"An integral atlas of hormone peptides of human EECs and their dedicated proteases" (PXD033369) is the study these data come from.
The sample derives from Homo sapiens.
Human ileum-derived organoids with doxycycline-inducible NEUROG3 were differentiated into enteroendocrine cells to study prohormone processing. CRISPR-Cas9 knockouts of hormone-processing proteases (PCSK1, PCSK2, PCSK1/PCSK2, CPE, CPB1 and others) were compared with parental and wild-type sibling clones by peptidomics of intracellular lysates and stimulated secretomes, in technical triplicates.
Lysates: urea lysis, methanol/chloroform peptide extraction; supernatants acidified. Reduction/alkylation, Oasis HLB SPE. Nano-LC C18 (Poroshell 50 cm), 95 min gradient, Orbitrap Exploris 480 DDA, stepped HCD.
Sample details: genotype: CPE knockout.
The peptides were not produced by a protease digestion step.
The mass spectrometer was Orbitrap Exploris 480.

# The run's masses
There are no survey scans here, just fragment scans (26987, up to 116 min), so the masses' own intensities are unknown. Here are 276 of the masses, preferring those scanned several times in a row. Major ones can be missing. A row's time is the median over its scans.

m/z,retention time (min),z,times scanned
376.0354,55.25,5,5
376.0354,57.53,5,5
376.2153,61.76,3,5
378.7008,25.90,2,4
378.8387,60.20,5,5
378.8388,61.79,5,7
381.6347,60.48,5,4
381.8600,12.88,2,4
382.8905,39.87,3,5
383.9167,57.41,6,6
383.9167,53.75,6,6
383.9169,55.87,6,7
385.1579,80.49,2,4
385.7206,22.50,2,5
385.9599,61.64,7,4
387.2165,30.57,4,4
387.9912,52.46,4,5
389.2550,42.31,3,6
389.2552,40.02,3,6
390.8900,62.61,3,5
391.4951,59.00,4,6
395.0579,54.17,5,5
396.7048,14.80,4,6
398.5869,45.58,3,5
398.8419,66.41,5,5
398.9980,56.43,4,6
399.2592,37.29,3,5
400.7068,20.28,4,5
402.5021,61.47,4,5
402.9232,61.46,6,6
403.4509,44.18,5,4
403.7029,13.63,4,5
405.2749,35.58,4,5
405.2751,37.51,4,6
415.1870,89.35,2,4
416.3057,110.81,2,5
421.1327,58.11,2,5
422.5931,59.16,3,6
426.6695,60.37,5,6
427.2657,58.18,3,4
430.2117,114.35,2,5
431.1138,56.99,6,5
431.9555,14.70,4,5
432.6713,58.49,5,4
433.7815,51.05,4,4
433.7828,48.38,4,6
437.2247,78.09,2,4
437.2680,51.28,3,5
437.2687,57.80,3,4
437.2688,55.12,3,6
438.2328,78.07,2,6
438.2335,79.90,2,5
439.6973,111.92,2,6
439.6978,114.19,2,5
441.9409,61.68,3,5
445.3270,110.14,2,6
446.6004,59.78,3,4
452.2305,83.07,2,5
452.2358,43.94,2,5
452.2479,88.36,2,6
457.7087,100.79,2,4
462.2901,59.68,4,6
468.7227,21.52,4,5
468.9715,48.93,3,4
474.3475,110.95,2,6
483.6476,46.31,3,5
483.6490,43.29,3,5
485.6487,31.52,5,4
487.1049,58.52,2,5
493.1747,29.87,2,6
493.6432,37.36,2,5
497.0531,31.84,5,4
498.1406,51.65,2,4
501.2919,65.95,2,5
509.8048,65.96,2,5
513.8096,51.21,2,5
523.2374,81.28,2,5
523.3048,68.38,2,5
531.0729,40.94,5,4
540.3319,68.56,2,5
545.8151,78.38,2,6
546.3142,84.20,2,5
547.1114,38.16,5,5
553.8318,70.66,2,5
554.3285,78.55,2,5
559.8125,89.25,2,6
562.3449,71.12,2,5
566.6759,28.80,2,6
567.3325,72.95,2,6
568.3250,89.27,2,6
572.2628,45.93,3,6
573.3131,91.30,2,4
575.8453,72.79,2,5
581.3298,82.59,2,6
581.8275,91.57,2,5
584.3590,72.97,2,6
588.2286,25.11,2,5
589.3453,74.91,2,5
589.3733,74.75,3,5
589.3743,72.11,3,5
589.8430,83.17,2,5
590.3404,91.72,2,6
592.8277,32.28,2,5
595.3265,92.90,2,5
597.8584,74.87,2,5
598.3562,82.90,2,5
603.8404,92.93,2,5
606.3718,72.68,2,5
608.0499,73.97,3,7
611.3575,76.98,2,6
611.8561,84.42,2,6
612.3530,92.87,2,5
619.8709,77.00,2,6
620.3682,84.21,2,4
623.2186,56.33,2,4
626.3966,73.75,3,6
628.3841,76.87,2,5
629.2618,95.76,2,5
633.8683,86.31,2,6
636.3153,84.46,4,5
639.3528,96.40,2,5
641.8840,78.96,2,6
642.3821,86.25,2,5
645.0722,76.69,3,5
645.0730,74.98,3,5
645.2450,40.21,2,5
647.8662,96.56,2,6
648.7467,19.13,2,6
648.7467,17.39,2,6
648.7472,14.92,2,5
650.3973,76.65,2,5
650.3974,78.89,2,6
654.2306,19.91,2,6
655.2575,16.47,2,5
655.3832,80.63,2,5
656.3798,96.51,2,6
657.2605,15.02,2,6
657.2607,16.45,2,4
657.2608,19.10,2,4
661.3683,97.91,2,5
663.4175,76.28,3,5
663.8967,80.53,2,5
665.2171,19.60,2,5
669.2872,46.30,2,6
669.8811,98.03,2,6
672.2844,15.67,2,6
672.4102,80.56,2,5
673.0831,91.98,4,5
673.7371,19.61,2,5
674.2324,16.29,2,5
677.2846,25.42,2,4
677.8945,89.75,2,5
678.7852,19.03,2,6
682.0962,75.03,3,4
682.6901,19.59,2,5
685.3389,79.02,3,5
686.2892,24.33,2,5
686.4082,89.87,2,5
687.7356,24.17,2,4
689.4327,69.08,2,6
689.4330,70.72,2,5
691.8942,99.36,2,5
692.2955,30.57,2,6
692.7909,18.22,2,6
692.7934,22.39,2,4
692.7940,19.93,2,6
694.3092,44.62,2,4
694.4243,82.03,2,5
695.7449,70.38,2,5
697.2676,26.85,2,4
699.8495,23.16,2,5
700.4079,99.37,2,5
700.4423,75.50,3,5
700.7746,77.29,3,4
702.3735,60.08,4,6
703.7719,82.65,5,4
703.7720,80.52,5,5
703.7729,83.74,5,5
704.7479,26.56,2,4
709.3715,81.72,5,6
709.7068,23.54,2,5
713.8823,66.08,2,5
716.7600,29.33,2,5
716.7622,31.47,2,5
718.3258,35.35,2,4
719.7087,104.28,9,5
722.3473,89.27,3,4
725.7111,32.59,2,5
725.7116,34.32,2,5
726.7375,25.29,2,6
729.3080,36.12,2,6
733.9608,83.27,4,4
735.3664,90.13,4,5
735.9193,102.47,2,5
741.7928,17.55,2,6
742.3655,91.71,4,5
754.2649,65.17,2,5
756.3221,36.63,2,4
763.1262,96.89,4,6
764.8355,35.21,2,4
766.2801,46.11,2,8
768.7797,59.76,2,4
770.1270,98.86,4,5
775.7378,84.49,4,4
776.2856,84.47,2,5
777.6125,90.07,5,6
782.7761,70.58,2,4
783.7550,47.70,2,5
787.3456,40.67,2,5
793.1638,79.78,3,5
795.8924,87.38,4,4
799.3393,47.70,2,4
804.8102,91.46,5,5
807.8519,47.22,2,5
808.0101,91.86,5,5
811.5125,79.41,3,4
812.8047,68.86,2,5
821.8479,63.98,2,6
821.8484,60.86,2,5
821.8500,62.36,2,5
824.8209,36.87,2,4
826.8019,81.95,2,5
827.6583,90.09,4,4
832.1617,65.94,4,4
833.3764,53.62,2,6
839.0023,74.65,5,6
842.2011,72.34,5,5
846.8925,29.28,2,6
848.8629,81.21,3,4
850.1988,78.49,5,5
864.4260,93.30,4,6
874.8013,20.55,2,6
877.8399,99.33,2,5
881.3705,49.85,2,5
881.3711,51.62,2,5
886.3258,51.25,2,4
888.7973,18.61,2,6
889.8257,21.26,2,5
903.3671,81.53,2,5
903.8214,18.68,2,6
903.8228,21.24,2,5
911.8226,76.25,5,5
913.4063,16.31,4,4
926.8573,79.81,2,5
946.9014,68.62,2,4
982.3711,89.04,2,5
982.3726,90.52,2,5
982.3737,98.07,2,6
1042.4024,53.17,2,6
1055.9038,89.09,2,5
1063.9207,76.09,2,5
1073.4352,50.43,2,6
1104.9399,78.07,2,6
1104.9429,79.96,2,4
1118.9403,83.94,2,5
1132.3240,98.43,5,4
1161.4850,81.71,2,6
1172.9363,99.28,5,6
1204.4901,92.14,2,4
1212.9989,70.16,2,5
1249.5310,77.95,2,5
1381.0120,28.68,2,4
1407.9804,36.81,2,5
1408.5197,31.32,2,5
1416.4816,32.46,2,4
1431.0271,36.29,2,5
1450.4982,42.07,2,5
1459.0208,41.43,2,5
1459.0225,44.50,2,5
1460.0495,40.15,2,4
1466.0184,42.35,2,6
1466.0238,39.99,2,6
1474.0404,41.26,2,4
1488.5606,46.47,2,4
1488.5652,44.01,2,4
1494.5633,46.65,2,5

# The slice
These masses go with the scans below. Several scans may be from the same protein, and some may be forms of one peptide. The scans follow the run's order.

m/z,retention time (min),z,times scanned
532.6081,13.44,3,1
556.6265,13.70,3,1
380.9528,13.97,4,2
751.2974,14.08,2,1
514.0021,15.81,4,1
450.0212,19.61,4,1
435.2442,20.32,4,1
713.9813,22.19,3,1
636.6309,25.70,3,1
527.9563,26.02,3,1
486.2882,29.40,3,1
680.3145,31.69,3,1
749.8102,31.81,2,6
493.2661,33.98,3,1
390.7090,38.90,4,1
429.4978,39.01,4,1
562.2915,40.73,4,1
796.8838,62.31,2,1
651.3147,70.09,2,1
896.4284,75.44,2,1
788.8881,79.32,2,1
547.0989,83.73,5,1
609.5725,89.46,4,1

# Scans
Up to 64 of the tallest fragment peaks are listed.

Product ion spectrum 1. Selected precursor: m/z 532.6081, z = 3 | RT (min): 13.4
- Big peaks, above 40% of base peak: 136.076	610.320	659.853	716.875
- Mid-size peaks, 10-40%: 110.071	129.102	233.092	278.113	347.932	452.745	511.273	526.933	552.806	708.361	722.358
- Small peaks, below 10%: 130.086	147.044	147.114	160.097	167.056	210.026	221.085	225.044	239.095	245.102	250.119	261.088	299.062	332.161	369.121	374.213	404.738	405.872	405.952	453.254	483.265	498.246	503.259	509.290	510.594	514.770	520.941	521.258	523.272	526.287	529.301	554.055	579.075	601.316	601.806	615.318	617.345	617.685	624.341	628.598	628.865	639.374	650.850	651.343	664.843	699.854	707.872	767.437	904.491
Marked peaks: {"Y immonium": 136.076, "y11++": 659.853, "y10++": 610.320, "y12++": 716.875, "y9++": 552.806, "b2": 278.113, "p-NH3+++": 526.933, "y12-NH3++": 708.361, "y7++": 452.745, "y4": 511.273, "H immonium": 110.071, "y6": 767.437, "y5": 639.374, "b2-NH3": 261.088, "y7": 904.491, "a2": 250.119, "y11-NH3++": 651.343, "y11-H2O++": 650.850, "y3": 374.213, "y8++": 509.290, "y10-H2O++": 601.316, "y10-NH3++": 601.806, "y12-H2O++": 707.872}
Possible sequences:
- YNVDSLHQKHQRA | near certain, 99%
Source protein: Disintegrin and metalloproteinase domain-containing protein 10 (ADAM10, O14672)

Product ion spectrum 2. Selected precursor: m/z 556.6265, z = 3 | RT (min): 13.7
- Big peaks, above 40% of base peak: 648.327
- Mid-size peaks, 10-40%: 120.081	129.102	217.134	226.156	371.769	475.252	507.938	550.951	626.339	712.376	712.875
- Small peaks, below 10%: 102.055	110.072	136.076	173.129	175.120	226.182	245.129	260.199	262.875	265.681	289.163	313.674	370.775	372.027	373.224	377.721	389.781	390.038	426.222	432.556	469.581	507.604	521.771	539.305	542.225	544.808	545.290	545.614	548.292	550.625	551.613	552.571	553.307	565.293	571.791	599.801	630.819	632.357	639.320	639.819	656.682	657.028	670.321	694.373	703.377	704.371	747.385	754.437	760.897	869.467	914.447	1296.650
Marked peaks: {"y12++": 648.327, "y13+++": 475.252, "internal PK": 226.156, "y13++ isotope": 712.875, "y13++": 712.376, "p-NH3+++": 550.951, "F immonium": 120.081, "y5": 626.339, "a2": 217.134, "y14+++ isotope": 507.938, "b2": 245.129, "b3": 373.224, "y12-NH3++": 639.819, "y14+++": 507.604, "p-H2O+++": 550.625, "y11++": 599.801, "y6": 754.437, "y3": 426.222, "y14++": 760.897, "y12-H2O++": 639.320, "y6++": 377.721, "y4": 539.305, "y12+++": 432.556, "internal PGGSQD": 542.225, "y1": 175.120, "y7": 869.467, "y2": 289.163, "H immonium": 110.072, "b9": 914.447, "b10++": 521.771, "b14++": 747.385, "y13-H2O++": 703.377, "y5++": 313.674, "b11++": 565.293}
Possible sequences:
- FPKPGGSQDKSLHNR | near certain, 99%
Source protein: Secretogranin-3 (SCG3, Q8WXD2)

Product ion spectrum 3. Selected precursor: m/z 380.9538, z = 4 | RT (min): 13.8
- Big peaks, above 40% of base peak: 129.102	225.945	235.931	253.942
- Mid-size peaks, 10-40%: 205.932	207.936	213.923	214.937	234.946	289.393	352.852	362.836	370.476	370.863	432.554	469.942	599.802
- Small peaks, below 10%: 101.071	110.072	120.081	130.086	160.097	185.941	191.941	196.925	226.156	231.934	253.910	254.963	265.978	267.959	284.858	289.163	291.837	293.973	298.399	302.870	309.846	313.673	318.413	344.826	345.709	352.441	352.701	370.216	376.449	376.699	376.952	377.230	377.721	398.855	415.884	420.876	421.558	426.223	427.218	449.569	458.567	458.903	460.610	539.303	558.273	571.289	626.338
Compared with scan 2, the neutral mass is about 147.07 Da lighter. Shared peaks include scan 2's y2, y3, y4, y5, y5++, y6++, y11++ and y12+++. Shifted by that mass: scan 2's b3 to 226.156 (b2 here).
Marked peaks: {"y12+++": 432.554, "y11++": 599.802, "b2": 226.156, "p-NH3++++": 376.699, "y5": 626.338, "y3": 426.223, "H immonium": 110.072, "p-NH3++++ isotope": 376.952, "y6++": 377.721, "y2": 289.163, "y10++": 571.289, "p-H2O++++": 376.449, "y4": 539.303, "b13+++": 449.569, "y5++": 313.673, "Q immonium": 101.071}
Possible sequences:
- PKPGGSQDKSLHNR | very likely, 90%
Source protein: Secretogranin-3 (SCG3, Q8WXD2)

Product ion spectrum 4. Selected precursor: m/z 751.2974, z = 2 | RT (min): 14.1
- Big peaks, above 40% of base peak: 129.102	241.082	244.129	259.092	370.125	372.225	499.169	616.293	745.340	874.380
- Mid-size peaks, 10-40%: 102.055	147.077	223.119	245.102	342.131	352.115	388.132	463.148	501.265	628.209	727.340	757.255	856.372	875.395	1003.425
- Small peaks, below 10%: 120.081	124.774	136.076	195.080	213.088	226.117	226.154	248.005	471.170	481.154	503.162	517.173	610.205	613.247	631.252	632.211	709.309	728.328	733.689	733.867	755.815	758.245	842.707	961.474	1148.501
Marked peaks: {"y6": 616.293, "internal EE": 259.092, "b3": 370.125, "b2": 241.082, "y7": 745.340, "y8": 874.380, "b4": 499.169, "E immonium": 102.055, "y9": 1003.425, "b5": 628.209, "b3-H2O": 352.115, "b6": 757.255, "y8-H2O": 856.372, "a3": 342.131, "a2": 213.088, "b4-H2O": 481.154, "b5-H2O": 610.205, "a4": 471.170}
Possible sequences:
- [Gln->pyro-Glu]-QEEEEEEQVPTDG | very likely, 95%
Source protein: Transcription initiation factor TFIID subunit 3 (TAF3, Q5VWG9)

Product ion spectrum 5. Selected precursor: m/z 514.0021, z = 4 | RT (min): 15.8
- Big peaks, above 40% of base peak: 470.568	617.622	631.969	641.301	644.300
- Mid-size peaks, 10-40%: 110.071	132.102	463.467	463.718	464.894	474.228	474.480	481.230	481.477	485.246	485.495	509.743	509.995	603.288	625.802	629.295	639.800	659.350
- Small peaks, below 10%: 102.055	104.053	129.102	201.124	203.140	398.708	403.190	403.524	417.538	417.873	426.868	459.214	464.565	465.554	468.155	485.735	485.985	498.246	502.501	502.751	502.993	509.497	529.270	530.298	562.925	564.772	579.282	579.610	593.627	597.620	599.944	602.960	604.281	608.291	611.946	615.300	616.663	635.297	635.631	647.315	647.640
Marked peaks: {"y13+++": 470.568, "b18+++": 641.301, "b6": 644.300, "b17+++": 617.622, "y1": 132.102, "p-NH3++++": 509.743, "b12++": 629.295, "p-NH3++++ isotope": 509.995, "H immonium": 110.071, "y6": 659.350, "y18++++ isotope": 485.495, "y18++++": 485.246, "a2": 201.124, "b13+++": 465.554, "b5": 529.270, "p-H2O++++": 509.497, "y2": 203.140, "E immonium": 102.055, "y7++": 398.708, "b16+++": 579.610, "y5": 530.298, "b11++": 564.772}
Possible sequences:
- DLGRSDAREGAEHERGNAI | near certain, 99%
Source protein: Peptidyl-glycine alpha-amidating monooxygenase (PAM, P19021)

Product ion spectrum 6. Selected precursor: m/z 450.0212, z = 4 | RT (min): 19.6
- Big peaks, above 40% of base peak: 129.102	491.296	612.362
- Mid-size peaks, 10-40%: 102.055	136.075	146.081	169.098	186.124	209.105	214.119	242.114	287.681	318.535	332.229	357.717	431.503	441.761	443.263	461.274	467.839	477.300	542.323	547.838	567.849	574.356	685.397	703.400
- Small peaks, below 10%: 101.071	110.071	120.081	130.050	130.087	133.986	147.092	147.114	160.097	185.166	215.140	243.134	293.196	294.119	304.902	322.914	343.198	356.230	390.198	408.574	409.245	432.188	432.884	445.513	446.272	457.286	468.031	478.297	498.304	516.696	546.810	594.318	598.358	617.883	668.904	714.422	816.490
Marked peaks: {"b9++": 491.296, "y1-H2O": 129.102, "b11++": 612.362, "y5": 574.356, "E immonium": 102.055, "b8++": 441.761, "y4": 461.274, "b10++": 547.838, "y6": 703.400, "y3": 332.229, "y10++": 542.323, "y6-H2O": 685.397, "y5++": 287.681, "b6++": 357.717, "internal PA": 169.098, "internal GK": 186.124, "y4-H2O": 443.263, "y1": 147.114, "b12++": 668.904, "b5++": 293.196, "y7": 816.490, "b12+++": 446.272, "y6-H2O++": 343.198, "p-H2O++++": 445.513, "internal LE": 243.134, "b6": 714.422, "b4": 457.286, "b11+++": 408.574, "y1-NH3": 130.087, "internal LE-CO": 215.140}
Possible sequences:
- RATKKEPAVLELEGKK | near certain, 99%
Source protein: Adenylyl cyclase-associated protein 1 (CAP1, Q01518)

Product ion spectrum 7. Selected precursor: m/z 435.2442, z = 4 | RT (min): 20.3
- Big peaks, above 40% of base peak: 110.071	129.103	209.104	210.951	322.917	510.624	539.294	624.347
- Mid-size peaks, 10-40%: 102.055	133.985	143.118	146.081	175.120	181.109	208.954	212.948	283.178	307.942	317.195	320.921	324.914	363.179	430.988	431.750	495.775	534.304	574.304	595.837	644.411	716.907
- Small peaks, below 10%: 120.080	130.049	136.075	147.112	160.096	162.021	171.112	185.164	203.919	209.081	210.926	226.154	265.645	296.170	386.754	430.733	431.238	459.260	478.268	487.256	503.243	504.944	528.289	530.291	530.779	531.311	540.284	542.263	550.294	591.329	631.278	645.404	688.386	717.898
Marked peaks: {"y14+++": 510.624, "y9++": 539.294, "b2": 209.104, "y11++": 624.347, "H immonium": 110.071, "a2": 181.109, "y13++": 716.907, "y15+++": 534.304, "y8++": 495.775, "p-NH3++++": 430.988, "y7++": 431.750, "y1": 175.120, "internal GL-CO": 143.118, "b4": 363.179, "internal PGK": 283.178, "y10++": 595.837, "b12++": 574.304, "y4": 591.329, "p-NH3++++ isotope": 431.238, "y12++": 688.386, "y4++": 296.170, "p-H2O++++": 430.733, "y8-NH3++": 487.256, "y9-NH3++": 530.779, "b6-H2O": 530.291, "y12+++": 459.260, "b6-H2O++": 265.645, "Y immonium": 136.075, "y13+++": 478.268, "internal GL": 171.112}
Possible sequences:
- HAPGKGLSQSALPYRR | near certain, 99%
Source protein: Small ribosomal subunit protein uS15 (RPS13, P62277)

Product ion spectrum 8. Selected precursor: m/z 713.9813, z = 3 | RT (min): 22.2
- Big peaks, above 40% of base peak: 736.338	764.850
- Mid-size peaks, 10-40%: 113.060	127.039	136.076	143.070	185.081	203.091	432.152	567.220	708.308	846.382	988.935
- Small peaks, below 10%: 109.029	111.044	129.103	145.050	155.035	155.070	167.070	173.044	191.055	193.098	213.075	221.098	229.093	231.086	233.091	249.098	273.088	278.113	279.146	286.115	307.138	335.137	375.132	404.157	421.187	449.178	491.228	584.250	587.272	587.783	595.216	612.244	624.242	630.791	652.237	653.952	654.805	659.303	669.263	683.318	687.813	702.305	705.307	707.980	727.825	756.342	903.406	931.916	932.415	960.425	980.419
Marked peaks: {"y17++": 764.850, "y16++": 736.338, "y18++": 846.382, "Y immonium": 136.076, "y22++": 988.935, "b5-NH3": 432.152, "p-NH3+++": 708.308, "y21++": 960.425, "y14++": 659.303, "y19++": 903.406, "b7-NH3": 652.237, "b6": 612.244, "b5": 449.178, "b6-NH3": 595.216, "p-H2O+++": 707.980, "y15++": 687.813, "y20++ isotope": 932.415, "a6": 584.250, "y20++": 931.916, "y16-NH3++": 727.825, "y17-NH3++": 756.342, "y13++": 630.791, "y12++": 587.272, "b3": 278.113, "b7": 669.263, "b4": 335.137, "internal GGN": 229.093, "a5": 421.187, "internal GGGN": 286.115, "a4": 307.138, "a2": 193.098, "y22-NH3++": 980.419}
Possible sequences:
- YGGGNYGPGGSGGSGGYGGRSRY | near certain, 99%
Source protein: Heterogeneous nuclear ribonucleoproteins A2/B1 (HNRNPA2B1, P22626)

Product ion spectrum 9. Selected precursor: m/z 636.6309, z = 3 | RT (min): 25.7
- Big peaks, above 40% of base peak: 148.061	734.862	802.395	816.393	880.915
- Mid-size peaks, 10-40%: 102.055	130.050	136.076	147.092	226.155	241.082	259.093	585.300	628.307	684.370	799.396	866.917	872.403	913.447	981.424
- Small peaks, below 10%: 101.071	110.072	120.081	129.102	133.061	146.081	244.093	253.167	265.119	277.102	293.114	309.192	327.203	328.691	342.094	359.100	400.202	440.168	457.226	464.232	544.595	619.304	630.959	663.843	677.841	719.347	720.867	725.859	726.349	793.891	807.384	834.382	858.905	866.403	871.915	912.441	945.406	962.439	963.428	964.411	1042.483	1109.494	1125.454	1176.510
Marked peaks: {"b15++": 880.915, "b13++": 734.862, "b14++": 816.393, "y1": 148.061, "E immonium": 102.055, "Y immonium": 136.076, "b5": 585.300, "y2-H2O": 259.093, "b7": 799.396, "y1-H2O": 130.050, "b6": 684.370, "b11++": 628.307, "b15-NH3++": 872.403, "y8": 981.424, "b7++": 400.202, "b12++": 677.841, "b14-H2O++": 807.384, "y7": 866.403, "internal YE": 293.114, "b9": 1042.483, "b13-NH3++": 726.349, "y2": 277.102, "internal DQ": 244.093, "Q immonium": 101.071, "p-NH3+++": 630.959, "b13-H2O++": 725.859, "b15-H2O++": 871.915, "internal YE-CO": 265.119, "b11-H2O++": 619.304, "y3": 440.168, "b8++": 464.232, "y8-NH3": 964.411, "b2-NH3": 253.167, "y9": 1109.494}
Possible sequences:
- IREADVDQDGRVNYEE | near certain, 99%
Source protein: Calmodulin-like protein 5 (CALML5, Q9NZT1), a common contaminant

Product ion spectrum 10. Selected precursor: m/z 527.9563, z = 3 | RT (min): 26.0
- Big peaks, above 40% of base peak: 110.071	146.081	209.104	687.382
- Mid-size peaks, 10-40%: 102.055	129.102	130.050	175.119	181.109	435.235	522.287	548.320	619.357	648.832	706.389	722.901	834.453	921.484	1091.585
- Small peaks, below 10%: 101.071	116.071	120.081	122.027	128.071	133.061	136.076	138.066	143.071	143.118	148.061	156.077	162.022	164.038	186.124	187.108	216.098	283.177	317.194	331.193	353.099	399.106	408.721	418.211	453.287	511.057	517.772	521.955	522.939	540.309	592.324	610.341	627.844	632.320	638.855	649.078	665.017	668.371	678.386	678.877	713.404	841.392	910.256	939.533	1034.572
Against scan 7, this peptide measures about 156.10 Da lighter. The peaks in common include that scan's b2 and y1. Shifted by that mass, divided by the ion's charge: that scan's y4 to 435.235 (y3 here), y12++ to 610.341 (y11++ here), y13++ to 638.855 (y12++ here).
Marked peaks: {"y13++": 687.382, "b2": 209.104, "H immonium": 110.071, "a2": 181.109, "y6": 706.389, "y3": 435.235, "y14++": 722.901, "y8": 921.484, "y5": 619.357, "y4": 548.320, "p-H2O+++ isotope": 522.287, "y10": 1091.585, "y1": 175.119, "y7": 834.453, "p-H2O+++": 521.955, "internal PGK": 283.177, "Y immonium": 136.076, "y11++": 610.341, "y3-NH3": 418.211, "internal GK": 186.124, "y12++": 638.855, "Q immonium": 101.071, "b7++": 331.193, "y9": 1034.572, "internal SQ": 216.098, "b11++": 517.772, "y7-H2O++": 408.721}
Possible sequences:
- HAPGKGLSQSALPYR | near certain, 99%
Source protein: Small ribosomal subunit protein uS15 (RPS13, P62277)

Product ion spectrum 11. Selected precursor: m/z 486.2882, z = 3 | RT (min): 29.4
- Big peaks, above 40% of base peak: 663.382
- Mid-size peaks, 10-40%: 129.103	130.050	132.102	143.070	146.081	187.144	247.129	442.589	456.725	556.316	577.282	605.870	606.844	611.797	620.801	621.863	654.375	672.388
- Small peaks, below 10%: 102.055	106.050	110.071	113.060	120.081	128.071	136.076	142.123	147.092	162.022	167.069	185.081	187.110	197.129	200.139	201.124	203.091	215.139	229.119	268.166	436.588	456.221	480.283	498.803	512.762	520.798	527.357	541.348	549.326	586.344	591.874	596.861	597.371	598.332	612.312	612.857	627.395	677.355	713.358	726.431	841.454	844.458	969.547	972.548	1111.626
Marked peaks: {"b13++": 663.382, "y1": 132.102, "b12++": 605.870, "y13++": 672.388, "y12++": 621.863, "y2": 247.129, "a2": 187.144, "b13-H2O++": 654.375, "b2": 215.139, "E immonium": 102.055, "b11++": 541.348, "b2-H2O": 197.129, "b3-H2O": 268.166, "p-H2O+++": 480.283, "y12-H2O++": 612.857, "y2-H2O": 229.119, "internal AK": 200.139, "y11++": 586.344, "y9": 972.548, "b12-H2O++": 596.861, "y8": 844.458}
Possible sequences:
- LTAAKKARAGLEDL | near certain, 99%
Source protein: Calmodulin-like protein 5 (CALML5, Q9NZT1), a common contaminant

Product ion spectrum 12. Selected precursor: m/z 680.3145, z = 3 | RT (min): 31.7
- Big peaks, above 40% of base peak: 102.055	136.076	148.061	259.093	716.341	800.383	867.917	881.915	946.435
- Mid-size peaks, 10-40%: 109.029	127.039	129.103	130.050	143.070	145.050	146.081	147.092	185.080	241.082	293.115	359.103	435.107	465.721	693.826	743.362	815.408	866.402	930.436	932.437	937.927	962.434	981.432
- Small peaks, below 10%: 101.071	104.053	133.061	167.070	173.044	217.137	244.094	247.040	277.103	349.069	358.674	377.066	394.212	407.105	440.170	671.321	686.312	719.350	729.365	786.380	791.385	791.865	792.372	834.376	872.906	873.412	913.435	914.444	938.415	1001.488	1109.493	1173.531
Compared with scan 9, this peptide measures about 131.05 Da heavier. Recurring here: that scan's y1, y2, y3, y7, y8 and y9. Shifted by that mass, divided by the ion's charge: scan 9's b5 to 716.341 (b6 here), b6 to 815.408 (b7 here), b7 to 930.436 (b8 here), b7++ to 465.721 (b8++ here), b9 to 1173.531 (b10 here).
Marked peaks: {"b14++": 800.383, "b16++": 946.435, "y1": 148.061, "b15++": 881.915, "Y immonium": 136.076, "b6": 716.341, "E immonium": 102.055, "y2-H2O": 259.093, "y1-H2O": 130.050, "b8": 930.436, "b12++": 693.826, "b7": 815.408, "y8": 981.432, "b8++": 465.721, "y7": 866.402, "b13++": 743.362, "internal YE": 293.115, "b16-NH3++": 937.927, "y2": 277.103, "M immonium": 104.053, "a2": 217.137, "b14-NH3++ isotope": 792.372, "b10": 1173.531, "b15-H2O++ isotope": 873.412, "b14-NH3++": 791.865, "Q immonium": 101.071, "internal DQ": 244.094, "b6++": 358.674, "b15-H2O++": 872.906, "y3": 440.170, "y9": 1109.493}
Possible sequences:
- MIREADVDQDGRVNYEE | near certain, 99%
Source protein: Calmodulin-like protein 5 (CALML5, Q9NZT1), a common contaminant

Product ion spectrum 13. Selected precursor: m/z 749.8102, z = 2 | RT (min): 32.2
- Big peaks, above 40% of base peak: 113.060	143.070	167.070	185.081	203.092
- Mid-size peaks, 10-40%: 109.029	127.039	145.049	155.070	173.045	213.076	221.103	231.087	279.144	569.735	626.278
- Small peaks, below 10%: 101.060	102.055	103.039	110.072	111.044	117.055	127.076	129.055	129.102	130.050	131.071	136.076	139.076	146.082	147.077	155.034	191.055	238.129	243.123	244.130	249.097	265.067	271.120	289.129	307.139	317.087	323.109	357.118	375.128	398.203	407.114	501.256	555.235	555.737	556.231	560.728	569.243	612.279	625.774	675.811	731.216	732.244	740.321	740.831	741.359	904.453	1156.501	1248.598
Marked peaks: none made
Possible sequences: unidentified

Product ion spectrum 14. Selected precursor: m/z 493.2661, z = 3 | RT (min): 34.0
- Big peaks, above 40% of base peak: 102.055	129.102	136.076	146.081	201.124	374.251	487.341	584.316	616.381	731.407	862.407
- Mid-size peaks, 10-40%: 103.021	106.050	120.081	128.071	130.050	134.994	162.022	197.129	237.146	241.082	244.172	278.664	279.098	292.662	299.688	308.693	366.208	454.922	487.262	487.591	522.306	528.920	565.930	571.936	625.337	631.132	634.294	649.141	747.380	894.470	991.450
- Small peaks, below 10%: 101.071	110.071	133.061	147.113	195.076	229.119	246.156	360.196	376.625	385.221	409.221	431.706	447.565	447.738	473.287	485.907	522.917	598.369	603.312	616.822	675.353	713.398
Marked peaks: {"Y immonium": 136.076, "b5": 584.316, "y5": 616.381, "y4": 487.341, "y6": 731.407, "a2": 201.124, "E immonium": 102.055, "y3": 374.251, "y1-H2O": 129.102, "b7": 862.407, "y11+++": 454.922, "y5-H2O++": 299.688, "p-NH3+++": 487.591, "b8": 991.450, "y10++": 625.337, "b6": 747.380, "y7": 894.470, "y4++": 244.172, "y5++": 308.693, "b5++": 292.662, "p-H2O+++": 487.262, "y6++": 366.208, "internal YD": 279.098, "y7++": 447.738, "y10-NH3++": 616.822, "y5-H2O": 598.369, "Q immonium": 101.071, "b2": 229.119, "y1": 147.113, "b3": 385.221, "b7++": 431.706, "y6-H2O": 713.398}
Possible sequences:
- DIRAQYDELARK | near certain, 99%
Source protein: Keratin, type I cytoskeletal 18 (KRT18, P05783) (or a close relative)

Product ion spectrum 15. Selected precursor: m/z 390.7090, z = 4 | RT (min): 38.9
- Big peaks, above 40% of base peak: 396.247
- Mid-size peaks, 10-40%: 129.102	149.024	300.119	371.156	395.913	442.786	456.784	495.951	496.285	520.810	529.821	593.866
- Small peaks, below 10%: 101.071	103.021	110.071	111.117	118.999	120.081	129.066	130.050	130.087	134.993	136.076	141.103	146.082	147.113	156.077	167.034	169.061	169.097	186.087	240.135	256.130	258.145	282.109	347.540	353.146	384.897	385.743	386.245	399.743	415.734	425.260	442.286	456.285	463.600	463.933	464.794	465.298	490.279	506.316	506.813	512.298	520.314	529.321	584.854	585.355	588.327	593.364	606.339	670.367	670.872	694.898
Marked peaks: {"y8++": 520.810, "Y immonium": 136.076, "y10++": 606.339, "Q immonium": 101.071, "y8+++": 347.540, "y6++": 415.734, "b2": 186.087, "b2-NH3": 169.061, "y4": 588.327, "y1": 156.077, "y8-NH3++": 512.298, "y3": 425.260, "H immonium": 110.071}
Possible sequences:
- GQYGNPLNKYIRH | very likely, 90%
Source protein: Disintegrin and metalloproteinase domain-containing protein 10 (ADAM10, O14672)

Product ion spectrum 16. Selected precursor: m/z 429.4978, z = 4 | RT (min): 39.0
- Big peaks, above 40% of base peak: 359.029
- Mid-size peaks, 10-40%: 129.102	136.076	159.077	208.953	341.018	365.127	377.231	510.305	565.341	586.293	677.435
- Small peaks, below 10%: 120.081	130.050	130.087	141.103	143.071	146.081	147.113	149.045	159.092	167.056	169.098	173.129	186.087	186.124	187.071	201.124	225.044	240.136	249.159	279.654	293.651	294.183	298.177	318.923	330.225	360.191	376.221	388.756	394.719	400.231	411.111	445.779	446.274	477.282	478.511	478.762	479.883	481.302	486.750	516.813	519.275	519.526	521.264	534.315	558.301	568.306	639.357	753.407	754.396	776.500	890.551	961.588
Marked peaks: {"a2": 159.077, "y6": 677.435, "y11+++": 377.231, "b6": 586.293, "y1-H2O": 129.102, "y11++": 565.341, "y15+++": 510.305, "y9++": 481.302, "y10++": 516.813, "b2": 187.071, "y1": 147.113, "y3-NH3": 376.221, "y7": 776.500, "y8++": 445.779, "a6": 558.301, "y1-NH3": 130.087, "F immonium": 120.081, "b8": 754.396, "internal VRGS": 400.231, "y9": 961.588, "y2": 294.183, "y14+++": 477.282, "y8": 890.551, "b6++": 293.651, "internal PAA": 240.136, "y7++": 388.756}
Possible sequences:
- DAVRGSPAANVGVKVFK | near certain, 99%
Source protein: Transthyretin (TTR, O46375, Bos taurus), a common contaminant

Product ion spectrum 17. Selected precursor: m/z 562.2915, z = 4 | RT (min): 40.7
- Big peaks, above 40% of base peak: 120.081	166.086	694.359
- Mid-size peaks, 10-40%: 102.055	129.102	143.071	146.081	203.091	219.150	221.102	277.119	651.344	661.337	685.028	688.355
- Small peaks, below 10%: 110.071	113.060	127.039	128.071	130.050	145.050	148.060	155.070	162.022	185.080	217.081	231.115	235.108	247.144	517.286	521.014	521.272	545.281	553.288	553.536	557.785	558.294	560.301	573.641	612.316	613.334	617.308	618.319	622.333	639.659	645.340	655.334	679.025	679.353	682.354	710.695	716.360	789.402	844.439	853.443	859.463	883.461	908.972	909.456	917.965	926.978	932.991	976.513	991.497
Marked peaks: {"F immonium": 120.081, "y1": 166.086, "b17+++": 694.359, "b16+++": 651.344, "a2": 219.150, "E immonium": 102.055, "y2-H2O": 277.119, "b15+++": 622.333, "b2": 247.144, "b10++": 617.308, "y17+++": 716.360, "internal FS": 235.108, "y16-H2O++": 991.497, "internal SE": 217.081, "b15++": 932.991, "b14++": 859.463, "p-H2O++++": 557.785, "b16++": 976.513, "y15-H2O++": 926.978}
Possible sequences:
- VFEKKDKNEDKKIDFSEF | very likely, 90%
Source protein: Protein S100-A7A (S100A7A, Q86SG5) (or a close relative)

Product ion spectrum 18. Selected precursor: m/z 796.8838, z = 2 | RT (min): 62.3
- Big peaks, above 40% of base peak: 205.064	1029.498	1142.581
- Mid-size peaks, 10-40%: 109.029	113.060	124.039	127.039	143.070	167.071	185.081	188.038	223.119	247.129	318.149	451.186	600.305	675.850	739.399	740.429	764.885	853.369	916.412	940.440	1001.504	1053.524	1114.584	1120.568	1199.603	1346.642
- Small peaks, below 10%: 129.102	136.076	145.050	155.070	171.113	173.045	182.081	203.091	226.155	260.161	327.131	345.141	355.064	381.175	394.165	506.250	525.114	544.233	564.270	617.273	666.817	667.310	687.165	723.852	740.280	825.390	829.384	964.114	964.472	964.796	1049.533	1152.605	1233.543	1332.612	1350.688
Marked peaks: {"b10": 1142.581, "b9": 1029.498, "b12": 1346.642, "y2": 247.129, "internal IGM[Oxidation]": 318.149, "y4": 451.186, "b11": 1199.603, "a10": 1114.584, "b11++": 600.305, "y10": 1120.568, "a9": 1001.504, "p-CH4SO++": 764.885, "b8": 916.412, "y5": 564.270, "b7": 829.384, "b3": 345.141, "y3": 394.165, "y13-NH3++": 723.852, "y9": 1049.533, "b9-H2O++": 506.250, "b5": 544.233, "b3-H2O": 327.131}
Possible sequences:
- [Acetyl]-SNTQAERSIIGM[Oxidation]ID | near certain, 99%
Source protein: Protein S100-A7A (S100A7A, Q86SG5) (or a close relative)

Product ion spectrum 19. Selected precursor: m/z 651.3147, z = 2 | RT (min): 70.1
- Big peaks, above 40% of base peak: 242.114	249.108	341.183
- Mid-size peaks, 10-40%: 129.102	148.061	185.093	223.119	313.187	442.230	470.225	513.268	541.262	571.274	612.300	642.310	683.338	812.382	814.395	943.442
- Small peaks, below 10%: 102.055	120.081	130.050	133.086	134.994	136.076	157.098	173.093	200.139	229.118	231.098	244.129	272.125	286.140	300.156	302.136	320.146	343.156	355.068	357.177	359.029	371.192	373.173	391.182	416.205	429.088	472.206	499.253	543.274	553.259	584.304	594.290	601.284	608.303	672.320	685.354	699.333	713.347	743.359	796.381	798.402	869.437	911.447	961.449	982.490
Marked peaks: {"b3": 242.114, "y2": 249.108, "b4": 341.183, "y1": 148.061, "b6": 541.262, "b5": 470.225, "b2": 185.093, "b7": 612.300, "a4": 313.187, "b8": 683.338, "b9": 812.382, "y10-H2O": 943.442, "a5": 442.230, "p-H2O++": 642.310, "y9-H2O": 814.395, "a6": 513.268, "y4-H2O": 373.173, "internal AGVE": 357.177, "y8-H2O": 743.359, "internal VEAA": 371.192, "b10": 911.447, "y2-H2O": 231.098, "internal AT": 173.093, "internal VEA": 300.156, "y7-H2O": 672.320, "y3-H2O": 302.136, "y1-H2O": 130.050, "y3": 320.146, "a2": 157.098, "a7": 584.304, "E immonium": 102.055, "internal EAA": 272.125, "internal VE": 229.118, "internal GVE": 286.140, "y4": 391.182, "b7-H2O": 594.290, "y6-H2O": 601.284, "y10": 961.449, "b11": 982.490, "internal AAT": 244.129}
Possible sequences:
- [Acetyl]-AAGVEAAAEVAATE | near certain, 99%
Source protein: Heterogeneous nuclear ribonucleoprotein M (HNRNPM, P52272)

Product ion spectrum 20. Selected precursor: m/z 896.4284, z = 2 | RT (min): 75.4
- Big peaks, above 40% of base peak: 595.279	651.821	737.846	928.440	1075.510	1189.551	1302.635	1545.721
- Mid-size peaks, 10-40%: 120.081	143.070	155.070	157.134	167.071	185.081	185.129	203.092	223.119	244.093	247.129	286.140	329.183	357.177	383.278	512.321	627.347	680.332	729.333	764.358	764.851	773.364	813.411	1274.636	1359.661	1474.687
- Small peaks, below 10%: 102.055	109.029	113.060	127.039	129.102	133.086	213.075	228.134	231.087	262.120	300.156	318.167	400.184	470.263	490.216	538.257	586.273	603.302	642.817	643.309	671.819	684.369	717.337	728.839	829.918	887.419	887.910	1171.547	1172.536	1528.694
Marked peaks: {"b10": 1189.551, "b13++": 737.846, "b11++": 651.821, "b11": 1302.635, "b8": 928.440, "b14": 1545.721, "b9": 1075.510, "b10++": 595.279, "y2": 247.129, "b13": 1474.687, "b14++": 773.364, "b13-NH3++": 729.333, "internal LGDA": 357.177, "b7": 813.411, "F immonium": 120.081, "b14-NH3++": 764.851, "b5": 627.347, "internal GDA": 244.093, "internal AL": 185.129, "internal LGD": 286.140, "b12": 1359.661, "a11": 1274.636, "b4": 512.321, "b14-H2O++": 764.358, "b3": 383.278, "internal AL-CO": 157.134, "b12++": 680.332, "internal NLGD": 400.184, "y6": 603.302, "b13-H2O++": 728.839, "y5": 490.216, "y7": 717.337, "p-NH3++": 887.910, "y3": 318.167, "b11-H2O++": 642.817, "b9++": 538.257, "b10-H2O++": 586.273, "y3-H2O": 300.156, "E immonium": 102.055, "b10-H2O": 1171.547, "b6": 684.369, "b12-NH3++": 671.819, "internal FN": 262.120, "internal NL": 228.134, "p-H2O++": 887.419, "b14-NH3": 1528.694, "b11-NH3++": 643.309}
Possible sequences:
- RLLEDGEDFNLGDALD | near certain, 99%
Source protein: Keratin, type I cytoskeletal 18 (KRT18, P05783) (or a close relative)

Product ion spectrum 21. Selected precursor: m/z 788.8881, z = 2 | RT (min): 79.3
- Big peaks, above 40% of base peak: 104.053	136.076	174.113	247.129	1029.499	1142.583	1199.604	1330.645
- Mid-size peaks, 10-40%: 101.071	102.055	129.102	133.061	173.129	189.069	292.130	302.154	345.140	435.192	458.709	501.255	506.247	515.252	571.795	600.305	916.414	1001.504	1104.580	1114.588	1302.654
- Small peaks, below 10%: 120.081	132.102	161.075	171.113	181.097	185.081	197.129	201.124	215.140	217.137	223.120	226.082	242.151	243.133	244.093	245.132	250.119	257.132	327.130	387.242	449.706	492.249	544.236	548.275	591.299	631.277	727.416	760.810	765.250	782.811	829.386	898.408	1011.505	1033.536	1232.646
Compared with scan 18, this peptide measures about 15.99 Da lighter. Recurring here: scan 18's b5, b7, b8, b9, b10, b11, b11++ and y2. Shifted by that mass: that scan's b12 to 1330.645, y4 to 435.192, y5 to 548.275, y9 to 1033.536, y10 to 1104.580.
Marked peaks: {"b11": 1199.604, "b12": 1330.645, "b10": 1142.583, "y2": 247.129, "b9": 1029.499, "M immonium": 104.053, "b11++": 600.305, "internal SI-CO": 173.129, "b8": 916.414, "internal IGM": 302.154, "b10++": 571.795, "b9-H2O++": 506.247, "b9++": 515.252, "a10": 1114.588, "a12": 1302.654, "Q immonium": 101.071, "y10": 1104.580, "internal GM": 189.069, "y4": 435.192, "b8++": 458.709, "a9": 1001.504, "a1": 102.055, "b3": 345.140, "y5": 548.275, "internal SI": 201.124, "b8-H2O": 898.408, "b7": 829.386, "b2-H2O": 226.082, "b8-H2O++": 449.706, "internal MI-CO": 217.137, "b11-H2O++": 591.299, "internal MI": 245.132, "internal GM-CO": 161.075, "b2": 244.093, "b5": 544.236, "b3-H2O": 327.130, "y9": 1033.536, "internal IG": 171.113}
Possible sequences:
- [Acetyl]-SNTQAERSIIGMID | near certain, 99%
Source protein: Protein S100-A7A (S100A7A, Q86SG5) (or a close relative)

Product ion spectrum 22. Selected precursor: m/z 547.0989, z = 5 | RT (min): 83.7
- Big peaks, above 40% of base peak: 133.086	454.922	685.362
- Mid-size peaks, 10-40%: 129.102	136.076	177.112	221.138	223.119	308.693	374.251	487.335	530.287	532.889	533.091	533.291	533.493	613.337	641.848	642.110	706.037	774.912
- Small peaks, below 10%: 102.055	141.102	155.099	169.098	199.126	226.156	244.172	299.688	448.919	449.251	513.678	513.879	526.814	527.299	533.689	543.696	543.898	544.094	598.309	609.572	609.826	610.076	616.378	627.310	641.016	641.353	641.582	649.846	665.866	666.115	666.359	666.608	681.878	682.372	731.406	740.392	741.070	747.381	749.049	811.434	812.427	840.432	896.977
Relative to scan 14, this peptide measures about 1253.68 Da heavier. Shared peaks include scan 14's y3, y4, y4++, y5, y5++, y6 and y11+++.
Marked peaks: {"y11+++": 454.922, "b13++": 685.362, "y23^5 isotope": 533.091, "y23^5 2nd isotope": 533.291, "y1-H2O": 129.102, "y3": 374.251, "y23^5": 532.889, "Y immonium": 136.076, "b19+++": 706.037, "y4": 487.335, "y23^5 3rd isotope": 533.493, "b17+++": 613.337, "y13++": 774.912, "y5++": 308.693, "y5-H2O++": 299.688, "y5": 616.378, "y14++": 840.432, "b6": 627.310, "y4++": 244.172, "b20+++": 749.049, "a2": 141.102, "y11++": 681.878, "b8": 811.434, "y16+++ isotope": 641.353, "E immonium": 102.055, "b7": 740.392, "b10++": 526.814, "p-NH3^5 isotope": 543.898, "p-NH3^5": 543.696, "y16+++": 641.016, "y15++": 896.977, "y21+++": 812.427, "y6": 731.406, "p-NH3^5 2nd isotope": 544.094, "internal PK": 226.156, "b2": 169.098}
Possible sequences:
- APKSQDLAKIMADIRAQYDELARK | near certain, 99%
Source protein: Keratin, type I cytoskeletal 18 (KRT18, P05783) (or a close relative)

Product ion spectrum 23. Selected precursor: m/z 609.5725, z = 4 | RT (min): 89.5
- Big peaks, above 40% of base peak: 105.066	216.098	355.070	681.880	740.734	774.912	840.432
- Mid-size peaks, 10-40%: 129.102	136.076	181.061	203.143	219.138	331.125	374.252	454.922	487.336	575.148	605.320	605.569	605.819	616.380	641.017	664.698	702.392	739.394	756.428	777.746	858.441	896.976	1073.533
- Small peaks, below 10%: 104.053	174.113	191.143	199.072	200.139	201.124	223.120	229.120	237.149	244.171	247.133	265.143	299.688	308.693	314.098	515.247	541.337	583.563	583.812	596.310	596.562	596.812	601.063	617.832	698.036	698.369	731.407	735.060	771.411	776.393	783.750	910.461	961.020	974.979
Against scan 22, this peptide measures about 296.20 Da lighter. The peaks in common include that scan's y5++, y6, y11++, y11+++, y13++, y14++, y15++ and y16+++. Moved by the same mass: that scan's b8 to 515.247 (b5 here).
Marked peaks: {"y19+++": 740.734, "y11++": 681.880, "y14++": 840.432, "b2": 216.098, "y13++": 774.912, "y11+++": 454.922, "y15++": 896.976, "y1-H2O": 129.102, "p-NH3++++ isotope": 605.569, "p-NH3++++ 2nd isotope": 605.819, "p-NH3++++": 605.320, "y12++": 739.394, "b3": 331.125, "y18+++": 702.392, "y5": 616.380, "y17+++": 664.698, "Y immonium": 136.076, "y16+++": 641.017, "b7": 756.428, "y4": 487.336, "b10": 1073.533, "y3": 374.252, "internal AK": 200.139, "internal DL-CO": 201.124, "y16++": 961.020, "M immonium": 104.053, "y6": 731.407, "b16++": 910.461, "internal DL": 229.120, "b5": 515.247, "y5++": 308.693, "b14++": 771.411, "b2-NH3": 199.072, "y5-H2O++": 299.688, "b17++": 974.979, "b3-NH3": 314.098, "y4++": 244.171}
Possible sequences:
- SQDLAKIMADIRAQYDELARK | near certain, 99%
Source protein: Keratin, type I cytoskeletal 18 (KRT18, P05783) (or a close relative)

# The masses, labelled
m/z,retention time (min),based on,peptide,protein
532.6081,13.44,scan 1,YNVDSLHQKHQRA,ADAM10
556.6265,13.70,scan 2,FPKPGGSQDKSLHNR,SCG3
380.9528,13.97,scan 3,PKPGGSQDKSLHNR,SCG3
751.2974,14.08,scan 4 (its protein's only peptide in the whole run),[Gln->pyro-Glu]-QEEEEEEQVPTDG,TAF3 (rests on one peptide)
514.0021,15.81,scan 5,DLGRSDAREGAEHERGNAI,PAM
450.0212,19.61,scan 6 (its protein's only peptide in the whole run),RATKKEPAVLELEGKK,CAP1 (rests on one peptide)
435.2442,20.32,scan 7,HAPGKGLSQSALPYRR,RPS13
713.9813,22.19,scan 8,YGGGNYGPGGSGGSGGYGGRSRY,HNRNPA2B1
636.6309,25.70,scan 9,IREADVDQDGRVNYEE,"CALML5, a contaminant"
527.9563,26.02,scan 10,HAPGKGLSQSALPYR,RPS13
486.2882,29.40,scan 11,LTAAKKARAGLEDL,"CALML5, a contaminant"
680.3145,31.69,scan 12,MIREADVDQDGRVNYEE,"CALML5, a contaminant"
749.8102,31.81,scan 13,no label,-
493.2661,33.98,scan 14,DIRAQYDELARK,KRT18 (or a close relative)
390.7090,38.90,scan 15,GQYGNPLNKYIRH,ADAM10
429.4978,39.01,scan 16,DAVRGSPAANVGVKVFK,"TTR of Bos taurus, a contaminant"
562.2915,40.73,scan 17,VFEKKDKNEDKKIDFSEF,S100A7A (or a close relative)
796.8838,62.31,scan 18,[Acetyl]-SNTQAERSIIGM[Oxidation]ID,S100A7A (or a close relative)
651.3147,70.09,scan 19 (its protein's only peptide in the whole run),[Acetyl]-AAGVEAAAEVAATE,HNRNPM (rests on one peptide)
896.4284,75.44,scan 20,RLLEDGEDFNLGDALD,KRT18 (or a close relative)
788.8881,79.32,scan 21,[Acetyl]-SNTQAERSIIGMID,S100A7A (or a close relative)
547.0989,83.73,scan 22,APKSQDLAKIMADIRAQYDELARK,KRT18 (or a close relative)
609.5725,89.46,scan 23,SQDLAKIMADIRAQYDELARK,KRT18 (or a close relative)

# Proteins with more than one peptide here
- Scans 1 and 15: 2 peptides of Disintegrin and metalloproteinase domain-containing protein 10 (ADAM10, O14672). These scans cover residues 19-31 and 37-49 of its 748 residues.
- Scans 2 and 3: 2 peptides of Secretogranin-3 (SCG3, Q8WXD2). These scans cover residues 20-34 of its 468 residues.
- Scans 7 and 10: 2 peptides of Small ribosomal subunit protein uS15 (RPS13, P62277). These scans cover residues 5-20 of its 151 residues.
- Scans 9, 11 and 12: 3 peptides of Calmodulin-like protein 5 (CALML5, Q9NZT1), a common contaminant. These scans cover residues 70-83 and 122-138 of its 146 residues.
- Scans 14, 20, 22 and 23: 4 peptides of Keratin, type I cytoskeletal 18 (KRT18, P05783). These scans cover residues 239-262 and 382-397 of its 430 residues.
- Scans 17, 18 and 21: 2 peptides of Protein S100-A7A (S100A7A, Q86SG5). These scans cover residues 2-15 and 58-75 of its 101 residues. Each could also come from a close relative.